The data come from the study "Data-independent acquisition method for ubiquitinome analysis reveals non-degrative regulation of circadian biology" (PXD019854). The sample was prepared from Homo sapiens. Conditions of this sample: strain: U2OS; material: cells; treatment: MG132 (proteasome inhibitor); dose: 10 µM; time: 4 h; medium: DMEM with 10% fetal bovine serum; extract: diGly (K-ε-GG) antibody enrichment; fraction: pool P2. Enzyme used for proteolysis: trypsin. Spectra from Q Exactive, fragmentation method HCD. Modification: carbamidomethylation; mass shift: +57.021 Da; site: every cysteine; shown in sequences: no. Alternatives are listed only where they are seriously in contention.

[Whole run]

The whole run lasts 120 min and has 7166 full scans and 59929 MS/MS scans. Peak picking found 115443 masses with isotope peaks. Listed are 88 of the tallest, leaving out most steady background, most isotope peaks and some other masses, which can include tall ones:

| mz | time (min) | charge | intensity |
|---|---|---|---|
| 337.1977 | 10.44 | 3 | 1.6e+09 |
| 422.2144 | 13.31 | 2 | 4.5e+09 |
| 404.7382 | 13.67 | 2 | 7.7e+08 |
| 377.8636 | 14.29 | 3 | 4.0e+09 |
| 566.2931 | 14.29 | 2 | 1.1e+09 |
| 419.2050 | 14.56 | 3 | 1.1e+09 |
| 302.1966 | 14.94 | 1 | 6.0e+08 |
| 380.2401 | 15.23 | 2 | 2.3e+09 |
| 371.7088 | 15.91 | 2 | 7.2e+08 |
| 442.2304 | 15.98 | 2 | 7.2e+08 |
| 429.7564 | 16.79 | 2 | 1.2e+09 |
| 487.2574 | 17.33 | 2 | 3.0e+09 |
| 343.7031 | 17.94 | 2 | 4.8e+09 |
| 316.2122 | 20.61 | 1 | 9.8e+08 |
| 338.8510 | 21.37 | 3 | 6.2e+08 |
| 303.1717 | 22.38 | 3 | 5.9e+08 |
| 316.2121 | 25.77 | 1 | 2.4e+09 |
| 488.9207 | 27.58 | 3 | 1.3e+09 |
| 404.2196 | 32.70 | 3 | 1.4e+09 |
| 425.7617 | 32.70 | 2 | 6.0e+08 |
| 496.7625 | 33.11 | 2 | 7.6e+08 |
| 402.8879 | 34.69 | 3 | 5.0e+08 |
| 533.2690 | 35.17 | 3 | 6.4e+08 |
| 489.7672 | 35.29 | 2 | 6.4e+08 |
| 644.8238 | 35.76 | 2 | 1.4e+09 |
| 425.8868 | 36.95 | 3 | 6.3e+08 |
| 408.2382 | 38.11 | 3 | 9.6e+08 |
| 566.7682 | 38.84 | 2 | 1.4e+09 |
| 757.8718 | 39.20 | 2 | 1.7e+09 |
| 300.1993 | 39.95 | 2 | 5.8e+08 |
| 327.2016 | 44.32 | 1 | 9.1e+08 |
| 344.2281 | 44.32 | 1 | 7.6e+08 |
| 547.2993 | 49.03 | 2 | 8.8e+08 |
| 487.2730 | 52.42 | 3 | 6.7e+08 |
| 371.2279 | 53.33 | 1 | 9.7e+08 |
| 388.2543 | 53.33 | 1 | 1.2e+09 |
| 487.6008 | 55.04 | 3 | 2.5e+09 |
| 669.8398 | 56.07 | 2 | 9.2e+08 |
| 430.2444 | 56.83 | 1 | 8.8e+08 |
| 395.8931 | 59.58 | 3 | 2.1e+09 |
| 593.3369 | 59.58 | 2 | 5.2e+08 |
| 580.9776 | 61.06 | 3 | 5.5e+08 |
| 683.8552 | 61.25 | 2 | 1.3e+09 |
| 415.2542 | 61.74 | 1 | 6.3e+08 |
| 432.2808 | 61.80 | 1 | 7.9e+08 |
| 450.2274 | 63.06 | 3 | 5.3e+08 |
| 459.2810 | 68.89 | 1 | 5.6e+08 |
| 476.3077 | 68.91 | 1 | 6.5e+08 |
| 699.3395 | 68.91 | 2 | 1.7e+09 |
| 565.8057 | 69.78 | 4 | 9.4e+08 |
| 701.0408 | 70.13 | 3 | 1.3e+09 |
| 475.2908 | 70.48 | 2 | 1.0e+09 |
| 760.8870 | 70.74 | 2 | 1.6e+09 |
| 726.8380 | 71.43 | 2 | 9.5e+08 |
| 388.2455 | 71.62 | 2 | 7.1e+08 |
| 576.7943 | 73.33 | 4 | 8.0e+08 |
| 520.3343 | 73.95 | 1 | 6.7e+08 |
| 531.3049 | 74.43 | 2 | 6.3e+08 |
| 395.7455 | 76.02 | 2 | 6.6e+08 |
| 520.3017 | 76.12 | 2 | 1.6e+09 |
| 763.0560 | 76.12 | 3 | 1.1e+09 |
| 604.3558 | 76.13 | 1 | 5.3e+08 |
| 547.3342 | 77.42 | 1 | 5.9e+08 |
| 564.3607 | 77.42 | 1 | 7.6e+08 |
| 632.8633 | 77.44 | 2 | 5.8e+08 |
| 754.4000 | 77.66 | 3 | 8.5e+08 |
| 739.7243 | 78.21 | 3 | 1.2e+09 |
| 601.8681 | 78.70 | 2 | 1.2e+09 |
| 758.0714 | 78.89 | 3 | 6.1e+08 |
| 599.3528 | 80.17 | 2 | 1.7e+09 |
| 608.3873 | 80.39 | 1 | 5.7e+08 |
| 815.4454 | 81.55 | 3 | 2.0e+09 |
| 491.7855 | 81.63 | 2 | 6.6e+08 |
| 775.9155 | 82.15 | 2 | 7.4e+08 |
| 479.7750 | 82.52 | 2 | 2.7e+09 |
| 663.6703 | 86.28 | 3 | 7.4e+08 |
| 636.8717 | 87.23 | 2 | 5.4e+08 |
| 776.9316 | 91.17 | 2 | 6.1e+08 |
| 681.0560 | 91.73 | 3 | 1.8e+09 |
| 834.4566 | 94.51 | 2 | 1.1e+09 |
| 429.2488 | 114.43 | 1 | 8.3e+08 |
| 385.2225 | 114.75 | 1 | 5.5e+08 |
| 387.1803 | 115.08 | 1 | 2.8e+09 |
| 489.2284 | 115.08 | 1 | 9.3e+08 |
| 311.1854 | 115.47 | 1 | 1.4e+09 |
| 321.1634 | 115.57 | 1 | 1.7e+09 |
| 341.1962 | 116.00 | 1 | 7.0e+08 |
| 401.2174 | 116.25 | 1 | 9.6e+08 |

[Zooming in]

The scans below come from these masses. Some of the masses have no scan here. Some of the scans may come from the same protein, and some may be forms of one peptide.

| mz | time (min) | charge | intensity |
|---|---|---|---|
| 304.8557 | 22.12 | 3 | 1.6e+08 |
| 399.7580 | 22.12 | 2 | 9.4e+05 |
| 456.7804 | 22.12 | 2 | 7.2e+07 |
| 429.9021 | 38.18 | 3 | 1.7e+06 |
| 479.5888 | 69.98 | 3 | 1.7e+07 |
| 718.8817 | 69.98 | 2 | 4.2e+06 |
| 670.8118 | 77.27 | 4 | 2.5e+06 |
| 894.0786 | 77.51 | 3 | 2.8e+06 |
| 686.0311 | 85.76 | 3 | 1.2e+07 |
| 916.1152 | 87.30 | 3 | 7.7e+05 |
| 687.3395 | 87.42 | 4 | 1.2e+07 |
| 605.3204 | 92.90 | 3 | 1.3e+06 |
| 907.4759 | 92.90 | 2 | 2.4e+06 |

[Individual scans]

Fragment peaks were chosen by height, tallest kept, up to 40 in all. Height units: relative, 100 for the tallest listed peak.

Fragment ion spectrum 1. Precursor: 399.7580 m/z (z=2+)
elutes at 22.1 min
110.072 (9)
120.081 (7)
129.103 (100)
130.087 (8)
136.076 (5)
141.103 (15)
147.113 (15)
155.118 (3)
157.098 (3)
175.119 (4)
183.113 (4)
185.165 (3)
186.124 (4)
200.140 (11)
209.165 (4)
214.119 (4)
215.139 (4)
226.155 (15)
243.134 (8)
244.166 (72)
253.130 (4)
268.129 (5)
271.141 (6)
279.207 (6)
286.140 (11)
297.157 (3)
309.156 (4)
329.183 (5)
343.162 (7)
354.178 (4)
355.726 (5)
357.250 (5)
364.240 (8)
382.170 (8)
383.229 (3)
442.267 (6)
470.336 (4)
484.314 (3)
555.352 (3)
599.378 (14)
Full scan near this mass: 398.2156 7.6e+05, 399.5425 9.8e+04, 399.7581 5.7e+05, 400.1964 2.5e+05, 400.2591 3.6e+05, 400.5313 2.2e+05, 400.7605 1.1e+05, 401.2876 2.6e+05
Candidates: {"AKEIIPK": "very likely", "AKEILPK": "long shot"}
Matched peaks (first sequence):
| m/z | ion |
|---|---|
| 129.103 | y1-H2O |
| 130.087 | y1-NH3 |
| 147.113 | y1 |
| 183.113 | b2-NH3 |
| 200.140 | b2 |
| 226.155 | y2-H2O |
| 244.166 | y2 |
| 329.183 | b3 |
| 355.726 | y6-NH3++ |
| 357.250 | y3 |
| 364.240 | y6++ |
| 442.267 | b4 |
| 470.336 | y4 |
| 484.314 | internal KEII |
| 555.352 | b5 |
| 599.378 | y5 |

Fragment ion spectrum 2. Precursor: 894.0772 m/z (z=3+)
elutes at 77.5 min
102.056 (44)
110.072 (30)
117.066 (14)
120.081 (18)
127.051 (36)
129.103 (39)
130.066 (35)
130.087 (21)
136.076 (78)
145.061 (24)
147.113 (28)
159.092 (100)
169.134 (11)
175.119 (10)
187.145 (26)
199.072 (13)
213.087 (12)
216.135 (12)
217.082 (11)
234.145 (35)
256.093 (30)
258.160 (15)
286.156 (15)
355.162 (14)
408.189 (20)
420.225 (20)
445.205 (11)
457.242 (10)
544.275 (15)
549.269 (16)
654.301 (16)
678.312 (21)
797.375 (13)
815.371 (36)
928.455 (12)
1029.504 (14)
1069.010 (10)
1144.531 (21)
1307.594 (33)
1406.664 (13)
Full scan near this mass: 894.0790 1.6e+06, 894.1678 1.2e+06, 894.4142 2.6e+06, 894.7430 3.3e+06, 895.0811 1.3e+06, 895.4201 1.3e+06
Candidates: {"GSEN[Deamidated]GVSK[GG]DVWVYDTLHEEWSK": "very likely"}
Matched peaks:
| m/z | ion |
|---|---|
| 102.056 | E immonium |
| 110.072 | H immonium |
| 117.066 | a2 |
| 127.051 | b2-H2O |
| 129.103 | y1-H2O |
| 130.087 | y1-NH3 |
| 136.076 | Y immonium |
| 145.061 | b2 |
| 147.113 | y1 |
| 159.092 | W immonium |
| 199.072 | internal SE-H2O |
| 216.135 | y2-H2O |
| 217.082 | internal SE |
| 234.145 | y2 |
| 256.093 | b3-H2O |
| 258.160 | internal VW-CO |
| 286.156 | internal VW |
| 408.189 | y6++ |
| 420.225 | y3 |
| 445.205 | internal SK[GG]D |
| 457.242 | internal K[GG]DV |
| 544.275 | internal VSK[GG]D |
| 549.269 | y4 |
| 654.301 | y10++ |
| 678.312 | y5 |
| 815.371 | y6 |
| 928.455 | y7 |
| 1029.504 | y8 |
| 1144.531 | y9 |
| 1307.594 | y10 |
| 1406.664 | y11 |

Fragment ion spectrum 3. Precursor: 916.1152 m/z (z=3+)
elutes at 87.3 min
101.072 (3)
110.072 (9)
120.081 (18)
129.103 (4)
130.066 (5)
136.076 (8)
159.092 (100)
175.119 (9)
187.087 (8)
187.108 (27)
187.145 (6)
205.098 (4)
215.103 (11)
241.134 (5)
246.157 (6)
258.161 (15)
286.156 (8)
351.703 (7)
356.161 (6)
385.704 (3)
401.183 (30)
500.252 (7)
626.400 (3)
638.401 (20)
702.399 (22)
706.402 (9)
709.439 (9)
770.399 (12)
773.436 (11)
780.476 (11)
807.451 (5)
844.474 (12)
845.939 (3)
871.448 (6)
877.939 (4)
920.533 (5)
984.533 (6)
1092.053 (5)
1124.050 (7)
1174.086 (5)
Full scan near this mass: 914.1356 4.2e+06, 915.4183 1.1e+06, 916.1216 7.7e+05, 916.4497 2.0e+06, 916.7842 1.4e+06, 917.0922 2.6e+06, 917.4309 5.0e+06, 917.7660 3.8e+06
Candidates: {"DVWVYDTLHEEWSK[GG]AAPM[Oxidation]LVAR": "very likely"}
Matched peaks:
| m/z | ion |
|---|---|
| 110.072 | H immonium |
| 136.076 | Y immonium |
| 159.092 | W immonium |
| 175.119 | y1 |
| 187.108 | a2 |
| 215.103 | b2 |
| 246.157 | y2 |
| 258.161 | internal VW-CO |
| 286.156 | internal VW |
| 351.703 | y6++ |
| 401.183 | b3 |
| 500.252 | b4 |
| 638.401 | y6-CH4SO |
| 702.399 | y6 |
| 709.439 | y7-CH4SO |
| 773.436 | y7 |
| 780.476 | y8-CH4SO |
| 844.474 | y8 |
| 845.939 | y14-CH4SO++ |
| 877.939 | y14++ |
| 1092.053 | y18-CH4SO++ |
| 1124.050 | y18++ |

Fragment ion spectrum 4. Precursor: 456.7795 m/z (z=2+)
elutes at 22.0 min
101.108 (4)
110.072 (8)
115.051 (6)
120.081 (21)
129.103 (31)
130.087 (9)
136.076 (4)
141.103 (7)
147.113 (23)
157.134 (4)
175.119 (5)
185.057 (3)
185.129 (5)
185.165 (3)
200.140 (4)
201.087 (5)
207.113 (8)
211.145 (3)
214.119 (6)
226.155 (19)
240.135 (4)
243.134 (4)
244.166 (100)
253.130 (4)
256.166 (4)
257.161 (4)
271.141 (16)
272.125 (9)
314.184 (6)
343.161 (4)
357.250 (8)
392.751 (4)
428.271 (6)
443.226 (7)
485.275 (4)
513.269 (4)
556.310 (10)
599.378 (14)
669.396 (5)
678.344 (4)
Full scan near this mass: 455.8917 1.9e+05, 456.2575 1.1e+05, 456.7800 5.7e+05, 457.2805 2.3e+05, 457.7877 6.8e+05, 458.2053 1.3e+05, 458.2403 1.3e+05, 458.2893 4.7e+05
Against scan 1, the neutral mass is about 114.04 Da heavier. Shared peaks include scan 1's y1, y2, y3 and y5. Moved by the same mass: scan 1's b2 to 314.184, b3 to 443.226, b4 to 556.310, b5 to 669.396.
Candidates: {"AK[GG]EIIPK": "very likely", "AK[GG]EILPK": "long shot"}
Matched peaks (first sequence):
| m/z | ion |
|---|---|
| 101.108 | K immonium |
| 129.103 | y1-H2O |
| 130.087 | y1-NH3 |
| 147.113 | y1 |
| 211.145 | internal IP |
| 226.155 | y2-H2O |
| 243.134 | internal EI |
| 244.166 | y2 |
| 314.184 | b2 |
| 357.250 | y3 |
| 443.226 | b3 |
| 485.275 | internal K[GG]EI |
| 556.310 | b4 |
| 599.378 | y5 |
| 669.396 | b5 |

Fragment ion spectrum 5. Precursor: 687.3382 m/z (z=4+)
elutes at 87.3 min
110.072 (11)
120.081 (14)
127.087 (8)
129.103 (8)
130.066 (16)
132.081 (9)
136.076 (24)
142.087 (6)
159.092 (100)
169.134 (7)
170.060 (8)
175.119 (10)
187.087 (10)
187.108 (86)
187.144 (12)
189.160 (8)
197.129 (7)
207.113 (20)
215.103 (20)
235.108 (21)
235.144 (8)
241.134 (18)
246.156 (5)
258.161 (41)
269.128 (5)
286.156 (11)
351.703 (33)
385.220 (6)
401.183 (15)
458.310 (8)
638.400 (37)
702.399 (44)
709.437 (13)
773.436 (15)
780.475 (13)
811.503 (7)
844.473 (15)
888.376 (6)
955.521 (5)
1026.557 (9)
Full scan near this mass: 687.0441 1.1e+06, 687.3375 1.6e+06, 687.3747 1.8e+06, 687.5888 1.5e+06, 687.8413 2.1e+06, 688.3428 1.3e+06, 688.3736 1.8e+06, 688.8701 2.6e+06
Same neutral mass as scan 3, at another charge and at about the same time. Shared peaks include that scan's b2, b3, y1, y2, y6, y6++, y7 and y8.
Candidates: {"DVWVYDTLHEEWSK[GG]AAPM[Oxidation]LVAR": "very likely"}
Matched peaks:
| m/z | ion |
|---|---|
| 110.072 | H immonium |
| 136.076 | Y immonium |
| 159.092 | W immonium |
| 175.119 | y1 |
| 187.108 | a2 |
| 215.103 | b2 |
| 246.156 | y2 |
| 258.161 | internal VW-CO |
| 286.156 | internal VW |
| 351.703 | y6++ |
| 385.220 | internal K[GG]AA |
| 401.183 | b3 |
| 458.310 | y4 |
| 638.400 | y6-CH4SO |
| 702.399 | y6 |
| 709.437 | y7-CH4SO |
| 773.436 | y7 |
| 780.475 | y8-CH4SO |
| 844.473 | y8 |

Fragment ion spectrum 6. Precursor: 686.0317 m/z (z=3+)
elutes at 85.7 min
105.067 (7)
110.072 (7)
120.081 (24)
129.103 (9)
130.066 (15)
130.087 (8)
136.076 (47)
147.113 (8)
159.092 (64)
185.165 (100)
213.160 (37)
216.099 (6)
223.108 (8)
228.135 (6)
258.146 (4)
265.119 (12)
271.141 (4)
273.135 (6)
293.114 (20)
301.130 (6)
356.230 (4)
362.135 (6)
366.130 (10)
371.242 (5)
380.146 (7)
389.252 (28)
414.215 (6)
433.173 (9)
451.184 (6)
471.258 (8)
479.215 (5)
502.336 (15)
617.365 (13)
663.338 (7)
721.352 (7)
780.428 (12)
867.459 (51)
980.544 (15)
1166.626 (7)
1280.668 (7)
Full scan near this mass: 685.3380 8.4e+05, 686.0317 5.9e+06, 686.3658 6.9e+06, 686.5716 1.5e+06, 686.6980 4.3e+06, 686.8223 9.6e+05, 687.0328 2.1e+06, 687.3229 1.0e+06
Candidates: {"LVYESAINWISYDLK[GG]K": "near certain"}
Matched peaks:
| m/z | ion |
|---|---|
| 129.103 | y1-H2O |
| 130.087 | y1-NH3 |
| 136.076 | Y immonium |
| 147.113 | y1 |
| 159.092 | W immonium |
| 185.165 | a2 |
| 213.160 | b2 |
| 228.135 | internal IN |
| 265.119 | internal YE-CO |
| 273.135 | internal NW-CO |
| 293.114 | internal YE |
| 301.130 | internal NW |
| 356.230 | internal LK[GG] |
| 362.135 | internal YES-H2O |
| 366.130 | internal SYD |
| 371.242 | y2-H2O |
| 380.146 | internal YES |
| 389.252 | y2 |
| 414.215 | internal INW |
| 451.184 | internal YESA |
| 471.258 | internal DLK[GG] |
| 479.215 | internal VYES |
| 502.336 | y3 |
| 617.365 | y4 |
| 663.338 | b6 |
| 780.428 | y5 |
| 867.459 | y6 |
| 980.544 | y7 |
| 1166.626 | y8 |
| 1280.668 | y9 |

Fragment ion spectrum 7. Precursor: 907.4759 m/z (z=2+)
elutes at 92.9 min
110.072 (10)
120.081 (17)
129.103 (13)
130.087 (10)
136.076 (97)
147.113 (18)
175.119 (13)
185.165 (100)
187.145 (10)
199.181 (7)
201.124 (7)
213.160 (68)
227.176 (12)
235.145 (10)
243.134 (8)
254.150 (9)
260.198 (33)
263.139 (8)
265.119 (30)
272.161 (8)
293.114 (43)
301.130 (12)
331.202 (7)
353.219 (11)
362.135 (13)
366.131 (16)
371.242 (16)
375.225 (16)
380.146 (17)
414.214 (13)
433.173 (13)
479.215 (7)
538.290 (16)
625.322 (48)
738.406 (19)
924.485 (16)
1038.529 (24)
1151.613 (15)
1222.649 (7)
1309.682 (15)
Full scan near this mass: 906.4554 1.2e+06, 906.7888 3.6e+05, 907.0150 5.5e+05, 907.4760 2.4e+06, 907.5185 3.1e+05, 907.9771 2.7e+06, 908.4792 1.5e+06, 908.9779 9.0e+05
Relative to scan 6, the neutral mass is about 242.14 Da lighter. Recurring here: that scan's b2 and y1. Shifted by that mass: that scan's y3 to 260.198 (y2 here), y4 to 375.225 (y3 here), y5 to 538.290 (y4 here), y6 to 625.322 (y5 here), y7 to 738.406 (y6 here).
Candidates: {"LVYESAINWISYDLK": "near certain"}
Matched peaks:
| m/z | ion |
|---|---|
| 129.103 | y1-H2O |
| 130.087 | y1-NH3 |
| 136.076 | Y immonium |
| 147.113 | y1 |
| 185.165 | a2 |
| 201.124 | internal IS |
| 213.160 | b2 |
| 235.145 | internal VY-CO |
| 254.150 | internal SAI-H2O |
| 260.198 | y2 |
| 263.139 | internal VY |
| 265.119 | internal YE-CO |
| 272.161 | internal SAI |
| 293.114 | internal YE |
| 301.130 | internal NW |
| 362.135 | internal YES-H2O |
| 366.131 | internal SYD |
| 375.225 | y3 |
| 380.146 | internal YES |
| 414.214 | internal INW |
| 479.215 | internal VYES |
| 538.290 | y4 |
| 625.322 | y5 |
| 738.406 | y6 |
| 924.485 | y7 |
| 1038.529 | y8 |
| 1151.613 | y9 |
| 1222.649 | y10 |
| 1309.682 | y11 |

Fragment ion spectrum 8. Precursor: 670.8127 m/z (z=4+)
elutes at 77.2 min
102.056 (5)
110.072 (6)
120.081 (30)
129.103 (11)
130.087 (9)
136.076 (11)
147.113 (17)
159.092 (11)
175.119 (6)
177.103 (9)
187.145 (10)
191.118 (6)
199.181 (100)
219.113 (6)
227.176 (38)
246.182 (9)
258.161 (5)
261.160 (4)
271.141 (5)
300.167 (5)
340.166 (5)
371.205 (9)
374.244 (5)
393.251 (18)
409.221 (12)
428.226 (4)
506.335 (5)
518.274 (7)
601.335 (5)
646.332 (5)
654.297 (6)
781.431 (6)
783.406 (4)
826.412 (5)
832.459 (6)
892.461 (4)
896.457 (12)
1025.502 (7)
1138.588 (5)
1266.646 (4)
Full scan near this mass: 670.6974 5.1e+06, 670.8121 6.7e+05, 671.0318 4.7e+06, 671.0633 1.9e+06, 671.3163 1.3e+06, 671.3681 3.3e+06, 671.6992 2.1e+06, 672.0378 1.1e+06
Candidates: {"GSEN[Deamidated]GVSK[GG]DVWVYDTLHEEWSK": "toss-up", "GSENGVSK[GG]DVWVYDTLHEEWSK selected as M+1": "long shot", "IWMDDVACKGTEETIFRCSFSK": "long shot"}
Matched peaks (first sequence):
| m/z | ion |
|---|---|
| 102.056 | E immonium |
| 110.072 | H immonium |
| 129.103 | y1-H2O |
| 130.087 | y1-NH3 |
| 136.076 | Y immonium |
| 147.113 | y1 |
| 159.092 | W immonium |
| 654.297 | y10++ |

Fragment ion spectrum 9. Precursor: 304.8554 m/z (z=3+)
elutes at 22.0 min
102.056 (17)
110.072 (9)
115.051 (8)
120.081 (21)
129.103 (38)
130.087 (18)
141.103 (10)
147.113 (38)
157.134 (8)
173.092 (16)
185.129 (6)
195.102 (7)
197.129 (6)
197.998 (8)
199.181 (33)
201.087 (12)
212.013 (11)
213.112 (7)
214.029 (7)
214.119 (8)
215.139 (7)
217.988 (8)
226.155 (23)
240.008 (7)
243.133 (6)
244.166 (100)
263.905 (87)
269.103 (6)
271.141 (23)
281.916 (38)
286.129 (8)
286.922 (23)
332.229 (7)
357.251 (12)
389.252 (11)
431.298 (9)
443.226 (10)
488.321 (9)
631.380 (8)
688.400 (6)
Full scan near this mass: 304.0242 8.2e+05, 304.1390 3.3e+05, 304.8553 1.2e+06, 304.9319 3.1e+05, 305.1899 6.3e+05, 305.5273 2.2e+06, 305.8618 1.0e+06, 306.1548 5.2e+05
The same neutral mass as scan 4, at another charge and at about the same time. The peaks in common include that scan's b3, y1, y2 and y3.
Candidates: {"AK[GG]EIIPK": "very likely", "AK[GG]EILPK": "long shot"}
Matched peaks (first sequence):
| m/z | ion |
|---|---|
| 102.056 | E immonium |
| 129.103 | y1-H2O |
| 130.087 | y1-NH3 |
| 147.113 | y1 |
| 213.112 | b3-H2O++ |
| 226.155 | y2-H2O |
| 244.166 | y2 |
| 357.251 | y3 |
| 443.226 | b3 |

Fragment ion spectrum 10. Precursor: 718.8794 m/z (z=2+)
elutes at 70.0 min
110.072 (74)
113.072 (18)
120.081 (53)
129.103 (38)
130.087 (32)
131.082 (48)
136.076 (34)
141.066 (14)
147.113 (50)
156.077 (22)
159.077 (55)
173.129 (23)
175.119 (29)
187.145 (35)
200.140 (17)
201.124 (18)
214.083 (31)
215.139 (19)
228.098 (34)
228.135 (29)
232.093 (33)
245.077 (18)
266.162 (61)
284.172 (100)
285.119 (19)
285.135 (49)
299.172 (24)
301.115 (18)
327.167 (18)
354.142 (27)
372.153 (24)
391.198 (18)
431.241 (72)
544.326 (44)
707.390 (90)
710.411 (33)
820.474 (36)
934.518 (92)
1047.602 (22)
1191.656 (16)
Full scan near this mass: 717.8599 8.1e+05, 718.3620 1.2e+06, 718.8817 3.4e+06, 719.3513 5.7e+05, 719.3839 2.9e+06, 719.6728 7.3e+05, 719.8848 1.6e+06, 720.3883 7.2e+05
Candidates: {"ASSGSINIYLFHK": "near certain"}
Matched peaks:
| m/z | ion |
|---|---|
| 110.072 | H immonium |
| 120.081 | F immonium |
| 129.103 | y1-H2O |
| 130.087 | y1-NH3 |
| 131.082 | a2 |
| 136.076 | Y immonium |
| 141.066 | b2-H2O |
| 147.113 | y1 |
| 159.077 | b2 |
| 173.129 | internal SI-CO |
| 200.140 | internal IN-CO |
| 201.124 | internal SI |
| 214.083 | internal SSG-H2O |
| 228.098 | b3-H2O |
| 228.135 | internal IN |
| 232.093 | internal SSG |
| 266.162 | y2-H2O |
| 284.172 | y2 |
| 285.119 | b4-H2O |
| 285.135 | internal FH |
| 372.153 | b5-H2O |
| 391.198 | internal NIY |
| 431.241 | y3 |
| 544.326 | y4 |
| 707.390 | y5 |
| 820.474 | y6 |
| 934.518 | y7 |
| 1047.602 | y8 |
| 1191.656 | y10 |

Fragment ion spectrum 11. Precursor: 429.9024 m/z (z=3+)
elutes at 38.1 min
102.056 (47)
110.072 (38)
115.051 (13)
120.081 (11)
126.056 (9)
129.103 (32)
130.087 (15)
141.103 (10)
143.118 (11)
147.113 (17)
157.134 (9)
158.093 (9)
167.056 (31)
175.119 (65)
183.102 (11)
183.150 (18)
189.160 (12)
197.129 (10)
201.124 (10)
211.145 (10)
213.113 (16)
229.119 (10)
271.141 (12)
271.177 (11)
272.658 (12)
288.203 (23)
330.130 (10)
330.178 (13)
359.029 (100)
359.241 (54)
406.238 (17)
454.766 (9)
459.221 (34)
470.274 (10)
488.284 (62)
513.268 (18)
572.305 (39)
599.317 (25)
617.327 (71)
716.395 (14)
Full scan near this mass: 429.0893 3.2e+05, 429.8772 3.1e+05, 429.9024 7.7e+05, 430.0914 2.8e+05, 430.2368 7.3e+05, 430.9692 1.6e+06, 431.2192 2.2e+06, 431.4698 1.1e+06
Candidates: {"SK[GG]EIVEEAIR": "near certain"}
Matched peaks:
| m/z | ion |
|---|---|
| 102.056 | E immonium |
| 158.093 | y1-NH3 |
| 175.119 | y1 |
| 201.124 | internal VE-CO |
| 229.119 | internal VE |
| 271.177 | y2-NH3 |
| 288.203 | y2 |
| 330.130 | internal EEA |
| 330.178 | b2 |
| 359.241 | y3 |
| 406.238 | y7-H2O++ |
| 459.221 | b3 |
| 470.274 | y4-H2O |
| 488.284 | y4 |
| 572.305 | b4 |
| 599.317 | y5-H2O |
| 617.327 | y5 |
| 716.395 | y6 |

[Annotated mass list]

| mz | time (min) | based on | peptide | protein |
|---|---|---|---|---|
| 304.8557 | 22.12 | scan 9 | AK[GG]EIIPK | ENC1 (or a close relative) |
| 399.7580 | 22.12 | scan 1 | AKEIIPK | ENC1 (or a close relative) |
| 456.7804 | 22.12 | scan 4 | AK[GG]EIIPK | ENC1 (or a close relative) |
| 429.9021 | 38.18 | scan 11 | SK[GG]EIVEEAIR | ENC1 |
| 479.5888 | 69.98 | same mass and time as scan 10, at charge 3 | ASSGSINIYLFHK | ENC1 |
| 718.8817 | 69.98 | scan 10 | ASSGSINIYLFHK | ENC1 |
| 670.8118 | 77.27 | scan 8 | GSEN[Deamidated]GVSK[GG]DVWVYDTLHEEWSK (only a guess) | ENC1, if the peptide is right |
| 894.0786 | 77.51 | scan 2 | GSEN[Deamidated]GVSK[GG]DVWVYDTLHEEWSK | ENC1 |
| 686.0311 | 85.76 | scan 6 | LVYESAINWISYDLK[GG]K | ENC1 |
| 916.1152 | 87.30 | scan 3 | DVWVYDTLHEEWSK[GG]AAPM[Oxidation]LVAR | ENC1 |
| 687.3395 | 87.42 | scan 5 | DVWVYDTLHEEWSK[GG]AAPM[Oxidation]LVAR | ENC1 |
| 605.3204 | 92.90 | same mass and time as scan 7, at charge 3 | LVYESAINWISYDLK | ENC1 |
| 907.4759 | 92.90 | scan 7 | LVYESAINWISYDLK | ENC1 |

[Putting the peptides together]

- Scans 1, 2, 3, 4, 5, 6, 7, 9, 10 and 11: 7 peptides of Ectoderm-neural cortex protein 1 (ENC1, O14682). These scans cover residues 13-25, 209-224, 262-271, 317-323 and 349-378 of its 589 residues. 1 of the peptides could also come from a close relative. Scan 8 may belong here too.